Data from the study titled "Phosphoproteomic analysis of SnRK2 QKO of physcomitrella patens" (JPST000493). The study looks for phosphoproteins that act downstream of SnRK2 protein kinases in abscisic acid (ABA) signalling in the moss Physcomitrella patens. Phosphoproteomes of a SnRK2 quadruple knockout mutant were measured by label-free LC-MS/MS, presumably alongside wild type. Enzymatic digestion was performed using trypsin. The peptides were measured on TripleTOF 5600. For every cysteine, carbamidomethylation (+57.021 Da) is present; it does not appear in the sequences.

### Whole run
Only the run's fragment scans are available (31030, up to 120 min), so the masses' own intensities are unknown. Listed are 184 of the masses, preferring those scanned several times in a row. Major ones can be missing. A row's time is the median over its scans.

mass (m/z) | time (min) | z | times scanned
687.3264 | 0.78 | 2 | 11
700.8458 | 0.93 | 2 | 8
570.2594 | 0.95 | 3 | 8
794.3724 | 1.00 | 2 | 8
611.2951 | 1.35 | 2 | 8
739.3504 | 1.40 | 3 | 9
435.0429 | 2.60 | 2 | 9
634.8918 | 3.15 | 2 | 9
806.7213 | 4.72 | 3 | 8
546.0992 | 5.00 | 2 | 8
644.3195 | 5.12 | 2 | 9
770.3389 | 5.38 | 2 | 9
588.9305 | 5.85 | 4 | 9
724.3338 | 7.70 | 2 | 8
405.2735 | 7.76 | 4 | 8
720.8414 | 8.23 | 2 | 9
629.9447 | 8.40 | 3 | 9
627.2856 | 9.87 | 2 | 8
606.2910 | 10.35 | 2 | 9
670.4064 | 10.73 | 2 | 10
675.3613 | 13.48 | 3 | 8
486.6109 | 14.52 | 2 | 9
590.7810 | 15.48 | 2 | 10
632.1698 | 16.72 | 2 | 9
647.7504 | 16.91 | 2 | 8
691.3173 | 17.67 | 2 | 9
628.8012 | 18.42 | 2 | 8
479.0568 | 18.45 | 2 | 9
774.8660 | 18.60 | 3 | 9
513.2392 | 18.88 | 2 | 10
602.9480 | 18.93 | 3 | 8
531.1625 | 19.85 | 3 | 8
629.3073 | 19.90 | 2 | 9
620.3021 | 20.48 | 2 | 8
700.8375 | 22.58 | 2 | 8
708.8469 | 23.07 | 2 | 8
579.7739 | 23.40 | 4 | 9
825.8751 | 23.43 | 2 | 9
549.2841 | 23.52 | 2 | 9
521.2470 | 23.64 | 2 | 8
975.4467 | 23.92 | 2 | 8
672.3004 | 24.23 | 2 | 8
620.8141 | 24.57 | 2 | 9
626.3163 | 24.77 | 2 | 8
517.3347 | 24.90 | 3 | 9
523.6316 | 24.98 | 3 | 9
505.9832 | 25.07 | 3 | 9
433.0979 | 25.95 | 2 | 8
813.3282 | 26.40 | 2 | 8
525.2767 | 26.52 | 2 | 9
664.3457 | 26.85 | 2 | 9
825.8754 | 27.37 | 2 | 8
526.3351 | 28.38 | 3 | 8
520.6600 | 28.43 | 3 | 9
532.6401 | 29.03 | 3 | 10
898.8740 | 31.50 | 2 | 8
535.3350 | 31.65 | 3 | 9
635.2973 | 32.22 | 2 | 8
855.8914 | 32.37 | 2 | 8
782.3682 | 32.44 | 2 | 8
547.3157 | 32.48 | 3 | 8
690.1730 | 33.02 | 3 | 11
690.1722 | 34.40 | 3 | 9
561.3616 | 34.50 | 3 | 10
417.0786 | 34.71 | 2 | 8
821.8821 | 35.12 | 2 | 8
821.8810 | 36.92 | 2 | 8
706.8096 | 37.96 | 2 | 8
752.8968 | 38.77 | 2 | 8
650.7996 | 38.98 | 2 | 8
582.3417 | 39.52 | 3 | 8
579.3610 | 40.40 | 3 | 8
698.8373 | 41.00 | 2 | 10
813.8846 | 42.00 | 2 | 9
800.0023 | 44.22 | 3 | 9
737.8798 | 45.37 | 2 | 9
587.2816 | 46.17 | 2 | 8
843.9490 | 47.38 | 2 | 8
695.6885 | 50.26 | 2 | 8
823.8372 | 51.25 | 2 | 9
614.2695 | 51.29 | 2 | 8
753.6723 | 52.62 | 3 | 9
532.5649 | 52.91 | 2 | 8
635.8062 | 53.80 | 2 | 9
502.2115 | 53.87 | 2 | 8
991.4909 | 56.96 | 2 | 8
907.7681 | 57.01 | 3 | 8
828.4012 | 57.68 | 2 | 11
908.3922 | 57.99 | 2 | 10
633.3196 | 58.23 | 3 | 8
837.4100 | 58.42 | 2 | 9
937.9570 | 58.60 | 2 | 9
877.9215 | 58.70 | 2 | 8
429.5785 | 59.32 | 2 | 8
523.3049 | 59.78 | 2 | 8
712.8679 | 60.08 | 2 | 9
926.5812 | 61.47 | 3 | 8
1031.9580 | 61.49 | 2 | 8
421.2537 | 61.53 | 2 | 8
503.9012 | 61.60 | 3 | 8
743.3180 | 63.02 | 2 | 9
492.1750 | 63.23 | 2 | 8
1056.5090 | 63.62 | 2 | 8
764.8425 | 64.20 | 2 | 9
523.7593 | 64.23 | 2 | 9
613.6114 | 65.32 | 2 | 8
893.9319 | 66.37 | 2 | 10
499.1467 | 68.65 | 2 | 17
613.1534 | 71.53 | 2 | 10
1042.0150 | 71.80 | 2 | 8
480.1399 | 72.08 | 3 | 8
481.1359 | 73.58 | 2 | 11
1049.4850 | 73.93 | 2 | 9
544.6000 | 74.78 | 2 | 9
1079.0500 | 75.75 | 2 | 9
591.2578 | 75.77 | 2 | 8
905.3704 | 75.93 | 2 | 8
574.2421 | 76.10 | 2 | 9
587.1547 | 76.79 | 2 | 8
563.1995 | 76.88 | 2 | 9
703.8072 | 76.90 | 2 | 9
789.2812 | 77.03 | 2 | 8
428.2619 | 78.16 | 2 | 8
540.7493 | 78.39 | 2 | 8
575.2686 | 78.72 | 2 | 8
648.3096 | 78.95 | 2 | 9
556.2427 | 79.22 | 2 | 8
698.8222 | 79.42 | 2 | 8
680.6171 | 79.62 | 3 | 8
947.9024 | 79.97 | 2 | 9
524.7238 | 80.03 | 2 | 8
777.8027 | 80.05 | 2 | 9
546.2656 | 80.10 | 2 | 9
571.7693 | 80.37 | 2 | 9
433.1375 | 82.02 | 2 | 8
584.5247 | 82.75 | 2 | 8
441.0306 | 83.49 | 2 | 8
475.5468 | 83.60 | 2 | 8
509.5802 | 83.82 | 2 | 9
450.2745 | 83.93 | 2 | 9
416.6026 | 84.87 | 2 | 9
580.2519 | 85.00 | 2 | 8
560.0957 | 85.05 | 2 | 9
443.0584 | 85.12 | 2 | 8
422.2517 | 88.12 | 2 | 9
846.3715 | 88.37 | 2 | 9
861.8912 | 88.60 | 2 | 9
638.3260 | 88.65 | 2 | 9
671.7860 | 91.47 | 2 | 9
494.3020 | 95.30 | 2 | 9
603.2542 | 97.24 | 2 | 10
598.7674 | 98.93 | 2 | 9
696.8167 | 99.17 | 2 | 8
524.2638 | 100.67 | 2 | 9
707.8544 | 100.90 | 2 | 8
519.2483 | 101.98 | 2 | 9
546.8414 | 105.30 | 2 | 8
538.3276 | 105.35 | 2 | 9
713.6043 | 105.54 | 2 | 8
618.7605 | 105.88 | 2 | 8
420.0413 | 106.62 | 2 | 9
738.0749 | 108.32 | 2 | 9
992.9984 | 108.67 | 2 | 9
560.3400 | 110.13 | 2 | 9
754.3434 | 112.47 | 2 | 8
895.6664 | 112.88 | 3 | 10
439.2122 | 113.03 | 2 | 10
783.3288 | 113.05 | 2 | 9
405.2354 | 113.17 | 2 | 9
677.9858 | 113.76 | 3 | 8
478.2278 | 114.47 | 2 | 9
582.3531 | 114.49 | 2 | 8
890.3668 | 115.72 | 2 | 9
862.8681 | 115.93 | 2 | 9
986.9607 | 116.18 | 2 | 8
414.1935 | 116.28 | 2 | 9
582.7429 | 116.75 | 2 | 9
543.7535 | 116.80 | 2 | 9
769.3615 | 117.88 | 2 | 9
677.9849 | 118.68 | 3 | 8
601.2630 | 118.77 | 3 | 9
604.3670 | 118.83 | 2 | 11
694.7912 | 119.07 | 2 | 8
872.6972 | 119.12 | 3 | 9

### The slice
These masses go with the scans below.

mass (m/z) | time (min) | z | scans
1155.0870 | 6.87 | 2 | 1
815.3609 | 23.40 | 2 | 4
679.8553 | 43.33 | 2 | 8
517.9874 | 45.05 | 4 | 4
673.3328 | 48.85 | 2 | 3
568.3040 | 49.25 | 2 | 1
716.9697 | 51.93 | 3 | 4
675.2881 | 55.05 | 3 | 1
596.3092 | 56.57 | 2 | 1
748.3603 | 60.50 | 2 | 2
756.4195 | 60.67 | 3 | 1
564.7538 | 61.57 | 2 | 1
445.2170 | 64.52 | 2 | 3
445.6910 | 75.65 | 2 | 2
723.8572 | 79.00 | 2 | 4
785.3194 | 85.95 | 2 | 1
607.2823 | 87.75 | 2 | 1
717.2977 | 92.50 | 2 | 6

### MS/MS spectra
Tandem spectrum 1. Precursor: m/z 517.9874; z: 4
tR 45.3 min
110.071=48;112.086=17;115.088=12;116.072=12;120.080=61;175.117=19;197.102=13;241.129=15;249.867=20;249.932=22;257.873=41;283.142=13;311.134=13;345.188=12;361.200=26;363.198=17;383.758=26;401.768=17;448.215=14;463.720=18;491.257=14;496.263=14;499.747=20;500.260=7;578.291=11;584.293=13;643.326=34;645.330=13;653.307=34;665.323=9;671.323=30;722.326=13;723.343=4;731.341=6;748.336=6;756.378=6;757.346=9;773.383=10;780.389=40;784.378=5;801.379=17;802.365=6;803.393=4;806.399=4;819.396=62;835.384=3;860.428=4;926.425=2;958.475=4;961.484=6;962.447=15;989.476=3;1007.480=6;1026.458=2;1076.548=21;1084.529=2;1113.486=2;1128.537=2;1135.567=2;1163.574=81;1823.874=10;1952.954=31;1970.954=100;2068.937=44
Peptide: FGRPGS(+79.97)SHSTRPGSSQSTR
ID confidence: 75%
Other candidates: FGRPGSS(+79.97)HSTRPGSSQSTR (confidence 20%)
The peaks do not settle the modification site.
Annotation (first sequence): imm. H at 110.071 | imm. R-NH3 at 112.086 | imm. F at 120.080 | y1 at 175.117 | y3-H2O at 345.188 | b3 at 361.200 | y3 at 363.198 | b9-H3PO4(2+) at 448.215 | y4 at 491.257 | y5 at 578.291 | b6-H3PO4 at 584.293 | y6 at 665.323 | b7-H3PO4 at 671.323 | y8-H2O at 801.379 | y8-NH3 at 802.365 | y8 at 819.396 | y9-NH3 at 958.475 | y10 at 1076.548 | y11 at 1163.574 | y18-H3PO4 at 1823.874 | p at 2068.937

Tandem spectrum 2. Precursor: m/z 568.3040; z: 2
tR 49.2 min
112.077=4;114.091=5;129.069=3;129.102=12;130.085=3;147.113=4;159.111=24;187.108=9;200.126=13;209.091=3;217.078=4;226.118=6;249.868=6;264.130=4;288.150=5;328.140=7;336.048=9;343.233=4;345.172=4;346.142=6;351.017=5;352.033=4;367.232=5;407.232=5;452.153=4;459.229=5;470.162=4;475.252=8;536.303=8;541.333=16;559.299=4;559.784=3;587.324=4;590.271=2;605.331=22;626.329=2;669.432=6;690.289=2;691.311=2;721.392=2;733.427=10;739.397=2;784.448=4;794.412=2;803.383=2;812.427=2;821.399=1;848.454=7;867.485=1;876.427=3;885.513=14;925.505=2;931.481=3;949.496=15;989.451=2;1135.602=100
Peptide: SVTDKPTM(+15.99)IK
ID confidence: 99%
Other candidates: none in contention
Annotation: y1-H2O at 129.102 | y1-NH3 at 130.085 | y1 at 147.113 | a2 at 159.111 | b2 at 187.108 | b3 at 288.150 | y3-CH4SO at 343.233 | internal PTM(+15.99) at 346.142 | y3 at 407.232 | internal PTM(+15.99)I at 459.229 | y8(2+) at 475.252 | p-CH4SO(2+) at 536.303 | y5-CH4SO at 541.333 | p-H2O(2+) at 559.299 | p-NH3(2+) at 559.784 | y5-H2O at 587.324 | y5 at 605.331 | y6-CH4SO at 669.432 | y6 at 733.427 | y7 at 848.454 | b8 at 876.427 | y8-H2O at 931.481 | y8 at 949.496 | p at 1135.602

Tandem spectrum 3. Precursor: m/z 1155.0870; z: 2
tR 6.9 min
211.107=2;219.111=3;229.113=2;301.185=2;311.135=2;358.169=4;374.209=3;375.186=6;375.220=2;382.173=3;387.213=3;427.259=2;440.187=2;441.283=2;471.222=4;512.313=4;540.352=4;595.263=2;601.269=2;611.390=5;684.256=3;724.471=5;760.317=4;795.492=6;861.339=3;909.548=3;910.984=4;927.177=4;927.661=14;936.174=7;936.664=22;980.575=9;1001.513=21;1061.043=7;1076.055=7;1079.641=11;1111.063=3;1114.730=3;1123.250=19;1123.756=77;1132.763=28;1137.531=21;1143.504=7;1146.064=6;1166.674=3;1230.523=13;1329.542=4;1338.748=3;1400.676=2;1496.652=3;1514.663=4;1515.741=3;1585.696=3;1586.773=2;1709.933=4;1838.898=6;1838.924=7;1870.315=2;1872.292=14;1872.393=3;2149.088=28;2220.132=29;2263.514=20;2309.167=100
Peptide: LVEVVAIANAVSGNKDEEYFAA
ID confidence: 99%
Other candidates: none in contention
Annotation: internal NKD at 358.169 | internal YFA at 382.173 | y4 at 471.222 | b7 at 724.471 | b8 at 795.492 | b9 at 909.548 | b18-H2O(2+) at 910.984 | b10 at 980.575 | b19(2+) at 1001.513 | b11 at 1079.641 | y10 at 1143.504 | p-H2O(2+) at 1146.064 | b12 at 1166.674 | y11 at 1230.523 | y14-H2O at 1496.652 | y14 at 1514.663 | y15 at 1585.696 | b17 at 1709.933 | b18 at 1838.924 | b20 at 2149.088 | b21 at 2220.132 | p at 2309.167

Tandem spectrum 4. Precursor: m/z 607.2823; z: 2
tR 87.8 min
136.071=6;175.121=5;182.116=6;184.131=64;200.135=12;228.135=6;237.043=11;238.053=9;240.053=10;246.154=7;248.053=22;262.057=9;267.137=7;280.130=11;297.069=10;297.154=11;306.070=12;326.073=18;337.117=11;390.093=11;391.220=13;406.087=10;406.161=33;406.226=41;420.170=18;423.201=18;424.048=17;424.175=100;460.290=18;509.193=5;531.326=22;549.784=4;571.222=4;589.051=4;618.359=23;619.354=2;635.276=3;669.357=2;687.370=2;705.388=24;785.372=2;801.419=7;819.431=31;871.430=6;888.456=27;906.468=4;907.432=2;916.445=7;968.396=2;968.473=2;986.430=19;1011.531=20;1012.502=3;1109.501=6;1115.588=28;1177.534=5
Peptide: NLS(+79.97)NSSATLAR
ID confidence: 99%
Other candidates: none in contention
Annotation: y1 at 175.121 | a2 at 200.135 | b2 at 228.135 | y2 at 246.154 | b3-H3PO4 at 297.154 | y4 at 460.290 | y5 at 531.326 | y6 at 618.359 | y7-H2O at 687.370 | y7 at 705.388 | y8-H2O at 801.419 | y8 at 819.431 | y9-H3PO4 at 888.456 | b9 at 968.396 | y9 at 986.430

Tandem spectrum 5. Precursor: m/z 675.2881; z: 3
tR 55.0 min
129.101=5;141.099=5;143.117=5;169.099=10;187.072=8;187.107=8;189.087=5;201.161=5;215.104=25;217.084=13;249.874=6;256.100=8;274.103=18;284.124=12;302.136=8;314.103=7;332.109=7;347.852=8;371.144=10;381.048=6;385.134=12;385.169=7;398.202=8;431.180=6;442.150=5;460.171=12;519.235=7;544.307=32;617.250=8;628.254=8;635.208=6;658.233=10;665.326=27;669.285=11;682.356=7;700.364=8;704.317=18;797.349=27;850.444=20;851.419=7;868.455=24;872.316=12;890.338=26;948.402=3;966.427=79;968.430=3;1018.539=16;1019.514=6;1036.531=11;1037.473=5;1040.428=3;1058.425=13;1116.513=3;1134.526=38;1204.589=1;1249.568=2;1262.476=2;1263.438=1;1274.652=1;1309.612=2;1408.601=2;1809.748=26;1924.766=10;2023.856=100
Peptide: VDSEGESADPAPASS(+79.97)PDGKK
ID confidence: 85%
Other candidates: VDSEGESADPAPAS(+79.97)SPDGKK (confidence 15%)
The peaks do not settle the modification site.
Annotation (first sequence): internal PA at 169.099 | internal EG at 187.072 | a2 at 187.107 | internal SE-CO at 189.087 | b2 at 215.104 | internal SE at 217.084 | internal SEG at 274.103 | b3-H2O at 284.124 | b3 at 302.136 | internal DSE at 332.109 | internal PDGK at 398.202 | b4 at 431.180 | y10(2+) at 519.235 | y5 at 544.307 | b6 at 617.250 | internal PASS(+79.97)PD at 635.208 | p-H2O(3+) at 669.285 | y7-H3PO4 at 700.364 | y14(2+) at 704.317 | y16(2+) at 797.349 | y9-H3PO4 at 868.455 | b9-H2O at 872.316 | b9 at 890.338 | y9-H2O at 948.402 | y9 at 966.427 | y11-H3PO4 at 1036.531 | y10 at 1037.473 | b11-H2O at 1040.428 | b11 at 1058.425 | y11-H2O at 1116.513 | y11 at 1134.526 | y12 at 1249.568 | y18 at 1809.748 | y19 at 1924.766 | p at 2023.856

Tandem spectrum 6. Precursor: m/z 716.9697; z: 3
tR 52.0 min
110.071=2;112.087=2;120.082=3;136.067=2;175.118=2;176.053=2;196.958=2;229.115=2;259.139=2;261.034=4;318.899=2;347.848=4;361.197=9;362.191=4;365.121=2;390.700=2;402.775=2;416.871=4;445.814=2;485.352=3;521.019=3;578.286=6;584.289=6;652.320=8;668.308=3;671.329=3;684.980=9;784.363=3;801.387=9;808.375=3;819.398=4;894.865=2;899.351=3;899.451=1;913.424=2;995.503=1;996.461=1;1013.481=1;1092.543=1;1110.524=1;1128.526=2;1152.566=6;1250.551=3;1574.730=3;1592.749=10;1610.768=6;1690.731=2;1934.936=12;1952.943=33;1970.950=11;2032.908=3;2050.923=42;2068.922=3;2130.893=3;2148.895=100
Peptide: FGRPGS(+79.97)SHSTRPGS(+79.97)SQSTR
ID confidence: 35%
Other candidates: FGRPGSSHST(+79.97)RPGS(+79.97)SQSTR (confidence 25%); FGRPGSS(+79.97)HSTRPGS(+79.97)SQSTR (confidence 15%); FGRPGSSHS(+79.97)TRPGS(+79.97)SQSTR (confidence 5%)
The peaks do not settle the modification site.
Annotation (first sequence): imm. H at 110.071 | imm. R-NH3 at 112.087 | imm. F at 120.082 | y1 at 175.118 | y2-NH3 at 259.139 | b3 at 361.197 | y5 at 578.286 | b6-H3PO4 at 584.289 | b7-H3PO4 at 671.329 | y8-H3PO4 at 801.387 | b8-H3PO4 at 808.375 | y16(2+) at 894.865 | y8 at 899.351 | b10-H3PO4 at 996.461 | b11-H3PO4 at 1152.566 | b11 at 1250.551 | y16-H3PO4 at 1690.731 | p at 2148.895

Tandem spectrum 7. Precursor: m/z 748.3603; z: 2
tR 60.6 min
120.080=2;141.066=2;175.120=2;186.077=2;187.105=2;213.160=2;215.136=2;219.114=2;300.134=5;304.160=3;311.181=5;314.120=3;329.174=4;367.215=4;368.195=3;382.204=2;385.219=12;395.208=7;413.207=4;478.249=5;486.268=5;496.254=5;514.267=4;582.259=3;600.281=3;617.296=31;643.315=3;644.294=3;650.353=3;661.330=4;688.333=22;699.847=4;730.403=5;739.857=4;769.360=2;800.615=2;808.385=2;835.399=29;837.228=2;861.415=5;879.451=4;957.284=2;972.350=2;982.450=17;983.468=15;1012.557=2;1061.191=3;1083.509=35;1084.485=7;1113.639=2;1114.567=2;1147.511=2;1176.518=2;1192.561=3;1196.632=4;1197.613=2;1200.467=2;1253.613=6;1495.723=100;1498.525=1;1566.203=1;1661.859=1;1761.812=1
Peptide: GGAGGLTFFAPSEER
ID confidence: 99%
Other candidates: none in contention
Annotation: imm. F at 120.080 | y1 at 175.120 | internal FA at 219.114 | b5 at 300.134 | y2 at 304.160 | a6 at 385.219 | b6-H2O at 395.208 | b6 at 413.207 | a7 at 486.268 | b7-H2O at 496.254 | b7 at 514.267 | y5 at 617.296 | b8-H2O at 643.315 | b8 at 661.330 | y6 at 688.333 | p-NH3(2+) at 739.857 | b9 at 808.385 | y7 at 835.399 | b10-H2O at 861.415 | b10 at 879.451 | y8 at 982.450 | y9 at 1083.509 | b13 at 1192.561 | y11 at 1253.613 | p at 1495.723

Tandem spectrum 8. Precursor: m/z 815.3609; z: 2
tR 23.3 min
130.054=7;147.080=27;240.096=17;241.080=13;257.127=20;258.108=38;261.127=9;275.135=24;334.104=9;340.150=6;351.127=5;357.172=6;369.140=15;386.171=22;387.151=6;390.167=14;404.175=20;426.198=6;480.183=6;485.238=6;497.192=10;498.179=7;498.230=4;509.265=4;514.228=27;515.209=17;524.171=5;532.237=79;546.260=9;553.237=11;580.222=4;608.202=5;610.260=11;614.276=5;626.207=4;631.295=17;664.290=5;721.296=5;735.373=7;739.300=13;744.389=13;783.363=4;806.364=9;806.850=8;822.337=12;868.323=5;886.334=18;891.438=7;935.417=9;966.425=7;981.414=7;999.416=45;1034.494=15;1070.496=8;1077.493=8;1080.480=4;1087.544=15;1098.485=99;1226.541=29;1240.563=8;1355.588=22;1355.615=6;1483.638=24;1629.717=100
Peptide: unidentified

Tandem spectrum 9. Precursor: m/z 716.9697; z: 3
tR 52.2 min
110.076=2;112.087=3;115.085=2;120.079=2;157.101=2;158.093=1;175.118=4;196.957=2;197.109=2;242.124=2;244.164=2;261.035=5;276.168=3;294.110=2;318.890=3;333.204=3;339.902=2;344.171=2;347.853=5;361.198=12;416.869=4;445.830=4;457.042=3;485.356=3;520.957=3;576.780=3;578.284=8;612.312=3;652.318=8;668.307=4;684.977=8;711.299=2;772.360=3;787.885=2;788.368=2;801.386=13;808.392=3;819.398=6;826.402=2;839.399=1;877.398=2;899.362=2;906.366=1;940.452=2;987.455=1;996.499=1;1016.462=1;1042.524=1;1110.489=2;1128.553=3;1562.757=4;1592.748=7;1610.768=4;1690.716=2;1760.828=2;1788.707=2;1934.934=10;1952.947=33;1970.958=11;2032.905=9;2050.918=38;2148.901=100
Peptide: FGRPGS(+79.97)SHSTRPGS(+79.97)SQSTR
ID confidence: 30%
Other candidates: FGRPGSSHS(+79.97)TRPGS(+79.97)SQSTR (confidence 20%); FGRPGSS(+79.97)HSTRPGS(+79.97)SQSTR (confidence 15%); FGRPGSSHST(+79.97)RPGS(+79.97)SQSTR (confidence 5%)
The peaks do not settle the modification site.
Annotation (first sequence): imm. R-NH3 at 112.087 | imm. F at 120.079 | y1-NH3 at 158.093 | y1 at 175.118 | y2 at 276.168 | a3 at 333.204 | b3-NH3 at 344.171 | b3 at 361.198 | b11-H3PO4(2+) at 576.780 | y5 at 578.284 | p-NH3(3+) at 711.299 | y8-H3PO4 at 801.386 | b8-H3PO4 at 808.392 | y8 at 899.362 | b8 at 906.366 | y16-H3PO4 at 1690.716 | y16 at 1788.707 | p at 2148.901

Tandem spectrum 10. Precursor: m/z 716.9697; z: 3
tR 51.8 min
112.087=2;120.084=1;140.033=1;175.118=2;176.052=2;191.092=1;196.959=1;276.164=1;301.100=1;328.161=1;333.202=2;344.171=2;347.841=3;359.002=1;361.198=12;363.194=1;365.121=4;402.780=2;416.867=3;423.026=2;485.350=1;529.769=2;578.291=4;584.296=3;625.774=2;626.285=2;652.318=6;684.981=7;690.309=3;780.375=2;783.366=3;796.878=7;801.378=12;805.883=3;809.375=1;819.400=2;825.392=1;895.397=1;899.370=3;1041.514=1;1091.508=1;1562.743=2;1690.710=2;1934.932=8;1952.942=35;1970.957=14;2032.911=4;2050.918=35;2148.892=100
Peptide: FGRPGS(+79.97)SHSTRPGS(+79.97)SQSTR
ID confidence: 35%
Other candidates: FGRPGSS(+79.97)HSTRPGS(+79.97)SQSTR (confidence 25%); FGRPGSSHS(+79.97)TRPGS(+79.97)SQSTR (confidence 15%)
The peaks do not settle the modification site.
Annotation (first sequence): imm. R-NH3 at 112.087 | imm. F at 120.084 | y1 at 175.118 | y2 at 276.164 | a3 at 333.202 | b3-NH3 at 344.171 | b3 at 361.198 | y3 at 363.194 | y10-H3PO4(2+) at 529.769 | y5 at 578.291 | b6-H3PO4 at 584.296 | b11(2+) at 625.774 | y8-H3PO4 at 801.378 | y8 at 899.370 | y16-H3PO4 at 1690.710 | p at 2148.892

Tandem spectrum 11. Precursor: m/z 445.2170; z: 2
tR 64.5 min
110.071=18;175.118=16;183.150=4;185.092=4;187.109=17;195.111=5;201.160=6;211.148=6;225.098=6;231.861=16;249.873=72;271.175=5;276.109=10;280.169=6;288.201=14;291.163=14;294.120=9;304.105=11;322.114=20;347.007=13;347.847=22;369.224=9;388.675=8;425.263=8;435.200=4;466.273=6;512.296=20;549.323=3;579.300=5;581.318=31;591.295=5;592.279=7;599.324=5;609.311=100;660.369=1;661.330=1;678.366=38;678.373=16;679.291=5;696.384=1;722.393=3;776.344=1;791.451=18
Peptide: LPS(+79.97)SHIR
ID confidence: 75%
Other candidates: LPS(+79.97)SHLR (confidence 20%)
The I/L forms fit the peaks equally well.
Annotation (first sequence): imm. H at 110.071 | y1 at 175.118 | a2 at 183.150 | y2-NH3 at 271.175 | b3-H3PO4 at 280.169 | y2 at 288.201 | y5-H3PO4(2+) at 291.163 | y6(2+) at 388.675 | y3 at 425.263 | y4 at 512.296 | y5-H3PO4 at 581.318 | y6-H3PO4 at 678.366 | y5 at 679.291 | y6 at 776.344

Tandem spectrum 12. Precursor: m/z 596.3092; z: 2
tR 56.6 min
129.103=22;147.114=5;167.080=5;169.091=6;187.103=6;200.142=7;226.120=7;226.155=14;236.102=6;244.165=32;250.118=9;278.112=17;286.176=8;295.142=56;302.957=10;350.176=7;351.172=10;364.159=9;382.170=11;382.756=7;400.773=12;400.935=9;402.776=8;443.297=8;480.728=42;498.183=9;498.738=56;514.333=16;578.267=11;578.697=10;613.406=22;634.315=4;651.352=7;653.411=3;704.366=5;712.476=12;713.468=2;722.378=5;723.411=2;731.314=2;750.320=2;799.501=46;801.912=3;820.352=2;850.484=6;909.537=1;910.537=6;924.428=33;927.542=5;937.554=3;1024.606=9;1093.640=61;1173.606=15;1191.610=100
Peptide: S(+79.97)PQSVVAAKPK
ID confidence: 99%
Other candidates: none in contention
Annotation: y1-H2O at 129.103 | y1 at 147.114 | b2-H3PO4 at 167.080 | y2-H2O at 226.155 | y2 at 244.165 | internal SVV at 286.176 | b3-H3PO4 at 295.142 | b4-H3PO4 at 382.170 | y4 at 443.297 | y5 at 514.333 | y6 at 613.406 | b7-H3PO4 at 651.352 | y7 at 712.476 | b8-H3PO4 at 722.378 | b7-H2O at 731.314 | y8 at 799.501 | b8 at 820.352 | b9-H3PO4 at 850.484 | y9-H2O at 909.537 | y9-NH3 at 910.537 | y10 at 1024.606 | p at 1191.610

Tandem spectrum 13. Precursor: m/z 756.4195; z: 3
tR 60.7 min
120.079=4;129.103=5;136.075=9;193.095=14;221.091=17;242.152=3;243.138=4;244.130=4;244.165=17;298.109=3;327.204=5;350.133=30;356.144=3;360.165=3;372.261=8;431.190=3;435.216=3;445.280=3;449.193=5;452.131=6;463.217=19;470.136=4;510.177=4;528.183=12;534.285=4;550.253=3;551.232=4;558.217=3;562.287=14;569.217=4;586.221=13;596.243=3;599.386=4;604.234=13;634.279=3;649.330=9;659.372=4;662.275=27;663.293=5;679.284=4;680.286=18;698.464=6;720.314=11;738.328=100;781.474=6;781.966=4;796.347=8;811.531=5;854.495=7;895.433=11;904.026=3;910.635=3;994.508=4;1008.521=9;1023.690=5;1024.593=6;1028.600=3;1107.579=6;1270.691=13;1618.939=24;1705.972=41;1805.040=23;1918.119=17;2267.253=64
Peptide: GYELVSGGTENHLVLVNLKPK
ID confidence: 99%
Other candidates: none in contention
Annotation: y1-H2O at 129.103 | imm. Y at 136.075 | a2 at 193.095 | b2 at 221.091 | internal VSG at 244.130 | y2 at 244.165 | internal LVN at 327.204 | b3 at 350.133 | y3 at 372.261 | b4 at 463.217 | b5 at 562.287 | y5 at 599.386 | b6 at 649.330 | y6 at 698.464 | y7 at 811.531 | y9 at 1023.690 | y15 at 1618.939 | y16 at 1705.972 | y17 at 1805.040 | y18 at 1918.119 | p at 2267.253

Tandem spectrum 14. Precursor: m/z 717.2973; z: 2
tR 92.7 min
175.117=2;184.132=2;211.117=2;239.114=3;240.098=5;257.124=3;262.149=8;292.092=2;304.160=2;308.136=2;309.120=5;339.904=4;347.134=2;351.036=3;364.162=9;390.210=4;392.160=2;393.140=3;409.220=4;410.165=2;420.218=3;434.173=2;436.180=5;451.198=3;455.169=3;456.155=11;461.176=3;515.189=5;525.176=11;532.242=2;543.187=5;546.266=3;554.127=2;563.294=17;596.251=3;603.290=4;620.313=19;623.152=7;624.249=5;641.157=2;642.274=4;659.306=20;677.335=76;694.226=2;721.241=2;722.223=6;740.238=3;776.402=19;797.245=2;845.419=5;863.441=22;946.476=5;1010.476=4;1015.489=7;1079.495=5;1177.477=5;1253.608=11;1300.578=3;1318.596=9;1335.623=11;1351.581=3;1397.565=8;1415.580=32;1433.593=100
Peptide: QQS(+79.97)M(+15.99)SVGGPGFSR
ID confidence: 99%
Other candidates: none in contention
Annotation: y1 at 175.117 | b2-H2O at 239.114 | b2-NH3 at 240.098 | b2 at 257.124 | y2 at 262.149 | y3 at 409.220 | y5-NH3 at 546.266 | b4-NH3 at 554.127 | y5 at 563.294 | y6-NH3 at 603.290 | y6 at 620.313 | b5-NH3 at 641.157 | y7 at 677.335 | b6-NH3 at 740.238 | y8 at 776.402 | b7-NH3 at 797.245 | y9-H2O at 845.419 | y9 at 863.441 | y10-CH4SO at 946.476 | y10 at 1010.476 | y11-H3PO4 at 1079.495 | y11 at 1177.477 | p at 1433.593

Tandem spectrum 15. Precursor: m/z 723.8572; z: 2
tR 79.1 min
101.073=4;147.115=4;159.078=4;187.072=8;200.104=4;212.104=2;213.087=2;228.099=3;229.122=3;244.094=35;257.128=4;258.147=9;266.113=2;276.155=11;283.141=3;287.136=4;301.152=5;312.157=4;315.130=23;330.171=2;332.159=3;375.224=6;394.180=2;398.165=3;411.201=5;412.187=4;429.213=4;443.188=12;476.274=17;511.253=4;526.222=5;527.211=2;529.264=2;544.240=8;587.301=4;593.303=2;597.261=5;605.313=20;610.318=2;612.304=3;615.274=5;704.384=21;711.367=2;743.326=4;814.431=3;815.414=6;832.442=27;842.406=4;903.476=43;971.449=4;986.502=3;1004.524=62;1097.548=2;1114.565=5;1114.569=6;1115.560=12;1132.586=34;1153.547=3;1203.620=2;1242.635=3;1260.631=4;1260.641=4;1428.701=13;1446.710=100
Peptide: (-17.03)-QDQLFEQVTVEK
ID confidence: 80%
Other candidates: (-17.03)-QDQLFQEVTVEK (confidence 10%)
The peaks leave doubt about the order of one residue pair.
Annotation (first sequence): y1 at 147.115 | y2-H2O at 258.147 | y2 at 276.155 | y3 at 375.224 | y4 at 476.274 | b5-H2O at 597.261 | b5 at 615.274 | y7-H2O at 814.431 | y7-NH3 at 815.414 | y7 at 832.442 | b8 at 971.449 | b10-H2O at 1153.547 | y10-NH3 at 1203.620 | p at 1446.710

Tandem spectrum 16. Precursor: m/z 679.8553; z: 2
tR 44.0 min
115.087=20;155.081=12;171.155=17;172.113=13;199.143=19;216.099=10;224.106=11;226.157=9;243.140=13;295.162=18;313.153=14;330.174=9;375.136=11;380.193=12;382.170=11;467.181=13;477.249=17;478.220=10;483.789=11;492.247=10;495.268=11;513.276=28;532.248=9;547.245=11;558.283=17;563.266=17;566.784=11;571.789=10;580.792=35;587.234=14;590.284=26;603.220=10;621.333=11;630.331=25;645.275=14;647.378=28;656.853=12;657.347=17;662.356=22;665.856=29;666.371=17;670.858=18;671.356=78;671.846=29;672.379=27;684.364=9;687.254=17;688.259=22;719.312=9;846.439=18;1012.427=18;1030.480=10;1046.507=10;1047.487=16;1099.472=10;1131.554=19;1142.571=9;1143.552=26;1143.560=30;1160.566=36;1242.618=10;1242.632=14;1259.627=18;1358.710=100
Peptide: not identified

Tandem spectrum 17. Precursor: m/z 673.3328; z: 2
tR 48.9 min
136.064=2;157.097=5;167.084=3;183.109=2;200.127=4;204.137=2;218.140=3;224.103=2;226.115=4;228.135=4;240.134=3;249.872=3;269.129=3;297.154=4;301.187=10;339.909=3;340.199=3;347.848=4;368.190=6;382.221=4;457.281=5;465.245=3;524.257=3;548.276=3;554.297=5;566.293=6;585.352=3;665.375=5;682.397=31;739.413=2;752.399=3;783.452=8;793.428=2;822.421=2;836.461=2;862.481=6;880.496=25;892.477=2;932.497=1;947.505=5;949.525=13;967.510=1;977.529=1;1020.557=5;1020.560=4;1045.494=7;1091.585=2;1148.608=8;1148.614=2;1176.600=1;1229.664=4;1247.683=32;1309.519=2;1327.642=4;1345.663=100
Peptide: VGAAS(+79.97)PTPQRPGK
ID confidence: 99%
Other candidates: none in contention
Annotation: b2 at 157.097 | y2 at 204.137 | b3 at 228.135 | y3 at 301.187 | b5-H3PO4 at 368.190 | internal PQR at 382.221 | y4 at 457.281 | b6-H3PO4 at 465.245 | y9(2+) at 524.257 | b7-H3PO4 at 566.293 | y5 at 585.352 | y6-NH3 at 665.375 | y6 at 682.397 | y7 at 783.452 | y8-H2O at 862.481 | y8 at 880.496 | b10-H3PO4 at 947.505 | y9-H3PO4 at 949.525 | y10-H3PO4 at 1020.557 | b10 at 1045.494 | y11-H3PO4 at 1091.585 | y12-H3PO4 at 1148.614 | p at 1345.663

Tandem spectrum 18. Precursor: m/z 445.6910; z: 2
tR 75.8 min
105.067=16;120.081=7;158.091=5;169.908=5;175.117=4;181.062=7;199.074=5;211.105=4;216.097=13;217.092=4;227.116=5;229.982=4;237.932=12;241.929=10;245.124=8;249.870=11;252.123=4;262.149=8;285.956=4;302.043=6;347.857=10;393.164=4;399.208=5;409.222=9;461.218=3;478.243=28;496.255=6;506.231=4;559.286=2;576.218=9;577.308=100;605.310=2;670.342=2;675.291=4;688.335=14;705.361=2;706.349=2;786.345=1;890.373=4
Peptide: SQVS(+79.97)FSR
ID confidence: 99%
Other candidates: none in contention
Annotation: imm. F at 120.081 | y1-NH3 at 158.091 | y1 at 175.117 | b2-NH3 at 199.074 | b2 at 216.097 | y2-NH3 at 245.124 | y2 at 262.149 | y6-H2O(2+) at 393.164 | y3 at 409.222 | y4-H3PO4 at 478.243 | y4 at 576.218 | y5-H3PO4 at 577.308 | y5 at 675.291 | y6-H3PO4 at 705.361 | p at 890.373

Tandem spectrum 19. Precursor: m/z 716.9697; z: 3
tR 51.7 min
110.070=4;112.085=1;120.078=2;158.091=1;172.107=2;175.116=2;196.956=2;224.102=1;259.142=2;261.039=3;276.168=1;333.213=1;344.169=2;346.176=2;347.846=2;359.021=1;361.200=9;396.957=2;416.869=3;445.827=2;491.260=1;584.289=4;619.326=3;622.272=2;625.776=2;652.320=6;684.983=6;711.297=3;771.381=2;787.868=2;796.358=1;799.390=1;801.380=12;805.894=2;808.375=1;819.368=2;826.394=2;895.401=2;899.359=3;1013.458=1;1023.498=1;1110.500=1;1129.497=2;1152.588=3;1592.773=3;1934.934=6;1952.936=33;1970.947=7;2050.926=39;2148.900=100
Peptide: FGRPGS(+79.97)SHSTRPGSS(+79.97)QSTR
ID confidence: 15%
Other candidates: FGRPGS(+79.97)SHSTRPGS(+79.97)SQSTR (confidence 15%); FGRPGSSHS(+79.97)TRPGSS(+79.97)QSTR (confidence 15%); FGRPGSSHS(+79.97)TRPGS(+79.97)SQSTR (confidence 10%)
The peaks do not settle the modification site.
Annotation (first sequence): imm. H at 110.070 | imm. F at 120.078 | y1-NH3 at 158.091 | y1 at 175.116 | y2-NH3 at 259.142 | y2 at 276.168 | b3-NH3 at 344.169 | y3-NH3 at 346.176 | b3 at 361.200 | y4 at 491.260 | b6-H3PO4 at 584.289 | y11(2+) at 622.272 | b11(2+) at 625.776 | p-NH3(3+) at 711.297 | y8-H3PO4 at 801.380 | b8-H3PO4 at 808.375 | b9-H3PO4 at 895.401 | y8 at 899.359 | b11-H3PO4 at 1152.588 | p at 2148.900

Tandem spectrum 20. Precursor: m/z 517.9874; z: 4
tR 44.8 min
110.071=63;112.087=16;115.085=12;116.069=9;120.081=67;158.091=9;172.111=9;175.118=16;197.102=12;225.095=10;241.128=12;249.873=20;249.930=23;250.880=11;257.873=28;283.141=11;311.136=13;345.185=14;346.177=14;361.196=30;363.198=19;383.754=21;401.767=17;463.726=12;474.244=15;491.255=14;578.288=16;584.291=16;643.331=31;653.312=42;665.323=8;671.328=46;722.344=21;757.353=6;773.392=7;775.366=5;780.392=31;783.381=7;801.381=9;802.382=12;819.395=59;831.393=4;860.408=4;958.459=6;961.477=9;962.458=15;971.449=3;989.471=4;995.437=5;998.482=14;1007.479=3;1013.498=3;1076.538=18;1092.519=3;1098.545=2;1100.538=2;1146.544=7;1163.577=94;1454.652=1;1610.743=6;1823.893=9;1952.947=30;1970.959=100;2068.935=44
Peptide: FGRPGS(+79.97)SHSTRPGSSQSTR
ID confidence: 80%
Other candidates: FGRPGSS(+79.97)HSTRPGSSQSTR (confidence 15%)
The peaks do not settle the modification site.
Annotation (first sequence): imm. H at 110.071 | imm. R-NH3 at 112.087 | imm. F at 120.081 | y1-NH3 at 158.091 | y1 at 175.118 | y3-H2O at 345.185 | y3-NH3 at 346.177 | b3 at 361.196 | y3 at 363.198 | y4 at 491.255 | y5 at 578.288 | b6-H3PO4 at 584.291 | y6 at 665.323 | b7-H3PO4 at 671.328 | y7 at 722.344 | y15-H3PO4(2+) at 757.353 | y8-H2O at 801.381 | y8 at 819.395 | y9-NH3 at 958.459 | y10 at 1076.538 | y11-NH3 at 1146.544 | y11 at 1163.577 | y16-H3PO4 at 1610.743 | y18-H3PO4 at 1823.893 | p at 2068.935

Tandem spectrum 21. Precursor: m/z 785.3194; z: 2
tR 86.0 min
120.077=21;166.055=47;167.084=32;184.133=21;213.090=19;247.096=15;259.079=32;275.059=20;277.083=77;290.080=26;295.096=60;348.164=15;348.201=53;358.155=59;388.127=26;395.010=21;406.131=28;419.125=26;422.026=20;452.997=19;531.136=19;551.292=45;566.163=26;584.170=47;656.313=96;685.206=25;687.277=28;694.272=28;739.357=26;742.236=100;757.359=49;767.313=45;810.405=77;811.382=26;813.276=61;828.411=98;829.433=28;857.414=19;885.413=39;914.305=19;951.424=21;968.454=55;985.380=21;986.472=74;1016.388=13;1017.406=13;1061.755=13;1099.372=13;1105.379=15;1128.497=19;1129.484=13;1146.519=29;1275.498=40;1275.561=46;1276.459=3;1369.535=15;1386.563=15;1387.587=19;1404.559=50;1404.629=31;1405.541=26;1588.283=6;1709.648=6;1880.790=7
Peptide: GHYLNATAGTCEEM(+15.99)
ID confidence: 99%
Other candidates: none in contention
Annotation: y1 at 166.055 | y2-H2O at 277.083 | internal CE at 290.080 | y2 at 295.096 | b3 at 358.155 | y3-H2O at 406.131 | internal CEE at 419.125 | y4-H2O at 566.163 | y4 at 584.170 | b6 at 656.313 | y5 at 685.206 | b13-NH3(2+) at 694.272 | b7-H2O at 739.357 | y6 at 742.236 | b7 at 757.359 | b8-H2O at 810.405 | b8-NH3 at 811.382 | y7 at 813.276 | b8 at 828.411 | b9 at 885.413 | b10-H2O at 968.454 | b10 at 986.472 | b11-H2O at 1128.497 | b11-NH3 at 1129.484 | b11 at 1146.519 | b12 at 1275.561 | b13-H2O at 1386.563 | b13 at 1404.559

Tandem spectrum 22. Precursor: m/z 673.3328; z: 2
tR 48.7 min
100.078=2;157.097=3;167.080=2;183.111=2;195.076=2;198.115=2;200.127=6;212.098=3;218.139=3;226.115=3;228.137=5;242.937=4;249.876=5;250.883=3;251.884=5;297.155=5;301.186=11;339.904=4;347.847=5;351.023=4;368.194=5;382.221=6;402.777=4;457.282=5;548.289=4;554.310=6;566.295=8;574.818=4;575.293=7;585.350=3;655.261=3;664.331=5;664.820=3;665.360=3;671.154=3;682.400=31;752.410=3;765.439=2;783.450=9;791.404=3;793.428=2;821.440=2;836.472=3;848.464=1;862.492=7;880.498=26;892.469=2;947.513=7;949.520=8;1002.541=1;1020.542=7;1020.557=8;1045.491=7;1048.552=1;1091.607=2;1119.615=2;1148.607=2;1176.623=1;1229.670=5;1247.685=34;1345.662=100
Same precursor as scan 17 and at about the same time. The peaks in common include that scan's b3, b10, y3, y4, y5, y6, y7 and y8.
Peptide: VGAAS(+79.97)PTPQRPGK
ID confidence: 99%
Other candidates: none in contention
Annotation: b2 at 157.097 | b3 at 228.137 | y3 at 301.186 | b5-H3PO4 at 368.194 | internal PQR at 382.221 | y4 at 457.282 | b7-H3PO4 at 566.295 | y12-H3PO4(2+) at 574.818 | y5 at 585.350 | p-H2O(2+) at 664.331 | p-NH3(2+) at 664.820 | y6-NH3 at 665.360 | y6 at 682.400 | y7-H2O at 765.439 | y7 at 783.450 | b9-H3PO4 at 791.404 | y8-H2O at 862.492 | y8 at 880.498 | b10-H3PO4 at 947.513 | y9-H3PO4 at 949.520 | y10-H3PO4 at 1020.557 | b10 at 1045.491 | y11-H3PO4 at 1091.607 | y12-H3PO4 at 1148.607 | p at 1345.662

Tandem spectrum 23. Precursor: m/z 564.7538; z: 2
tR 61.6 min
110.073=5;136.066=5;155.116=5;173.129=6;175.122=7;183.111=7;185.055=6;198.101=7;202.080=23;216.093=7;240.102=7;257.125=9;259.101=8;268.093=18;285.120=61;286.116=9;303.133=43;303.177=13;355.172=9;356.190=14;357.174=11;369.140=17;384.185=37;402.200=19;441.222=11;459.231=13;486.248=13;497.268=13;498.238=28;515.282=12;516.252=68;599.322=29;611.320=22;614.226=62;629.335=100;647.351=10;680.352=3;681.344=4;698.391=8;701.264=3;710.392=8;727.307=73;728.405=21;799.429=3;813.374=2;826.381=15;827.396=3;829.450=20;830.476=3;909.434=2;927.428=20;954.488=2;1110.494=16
Peptide: SNTVLGSS(+79.97)QR
ID confidence: 75%
Other candidates: SNTVLGS(+79.97)SQR (confidence 20%)
The peaks do not settle the modification site.
Annotation (first sequence): y1 at 175.122 | b2-NH3 at 185.055 | b2 at 202.080 | b3-H2O at 285.120 | b3 at 303.133 | y2 at 303.177 | b4-H2O at 384.185 | b4 at 402.200 | y4-H3PO4 at 459.231 | b5-H2O at 497.268 | b5 at 515.282 | y5-H3PO4 at 516.252 | y5 at 614.226 | y6-H3PO4 at 629.335 | y6 at 727.307 | y7-H3PO4 at 728.405 | y7 at 826.381 | y8-H3PO4 at 829.450 | y8-H2O at 909.434 | y8 at 927.428

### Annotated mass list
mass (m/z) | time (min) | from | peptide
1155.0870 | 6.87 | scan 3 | LVEVVAIANAVSGNKDEEYFAA
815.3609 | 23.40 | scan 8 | unlabelled
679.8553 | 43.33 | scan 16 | unlabelled
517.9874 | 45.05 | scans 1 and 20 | FGRPGS(+79.97)SHSTRPGSSQSTR (site uncertain)
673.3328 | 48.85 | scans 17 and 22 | VGAAS(+79.97)PTPQRPGK
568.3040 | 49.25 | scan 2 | SVTDKPTM(+15.99)IK
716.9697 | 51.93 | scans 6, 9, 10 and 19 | FGRPGS(+79.97)SHSTRPGS(+79.97)SQSTR (only a guess)
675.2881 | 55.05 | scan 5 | VDSEGESADPAPASS(+79.97)PDGKK (site uncertain)
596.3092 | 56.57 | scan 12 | S(+79.97)PQSVVAAKPK
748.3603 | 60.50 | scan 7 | GGAGGLTFFAPSEER
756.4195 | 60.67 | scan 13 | GYELVSGGTENHLVLVNLKPK
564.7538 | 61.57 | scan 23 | SNTVLGSS(+79.97)QR (site uncertain)
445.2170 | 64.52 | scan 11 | LPS(+79.97)SHIR (I or L uncertain)
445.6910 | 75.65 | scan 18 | SQVS(+79.97)FSR
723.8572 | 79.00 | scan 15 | (-17.03)-QDQLFEQVTVEK (uncertain)
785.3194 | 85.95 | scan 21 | GHYLNATAGTCEEM(+15.99)
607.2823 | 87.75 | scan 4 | NLS(+79.97)NSSATLAR
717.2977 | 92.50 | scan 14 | QQS(+79.97)M(+15.99)SVGGPGFSR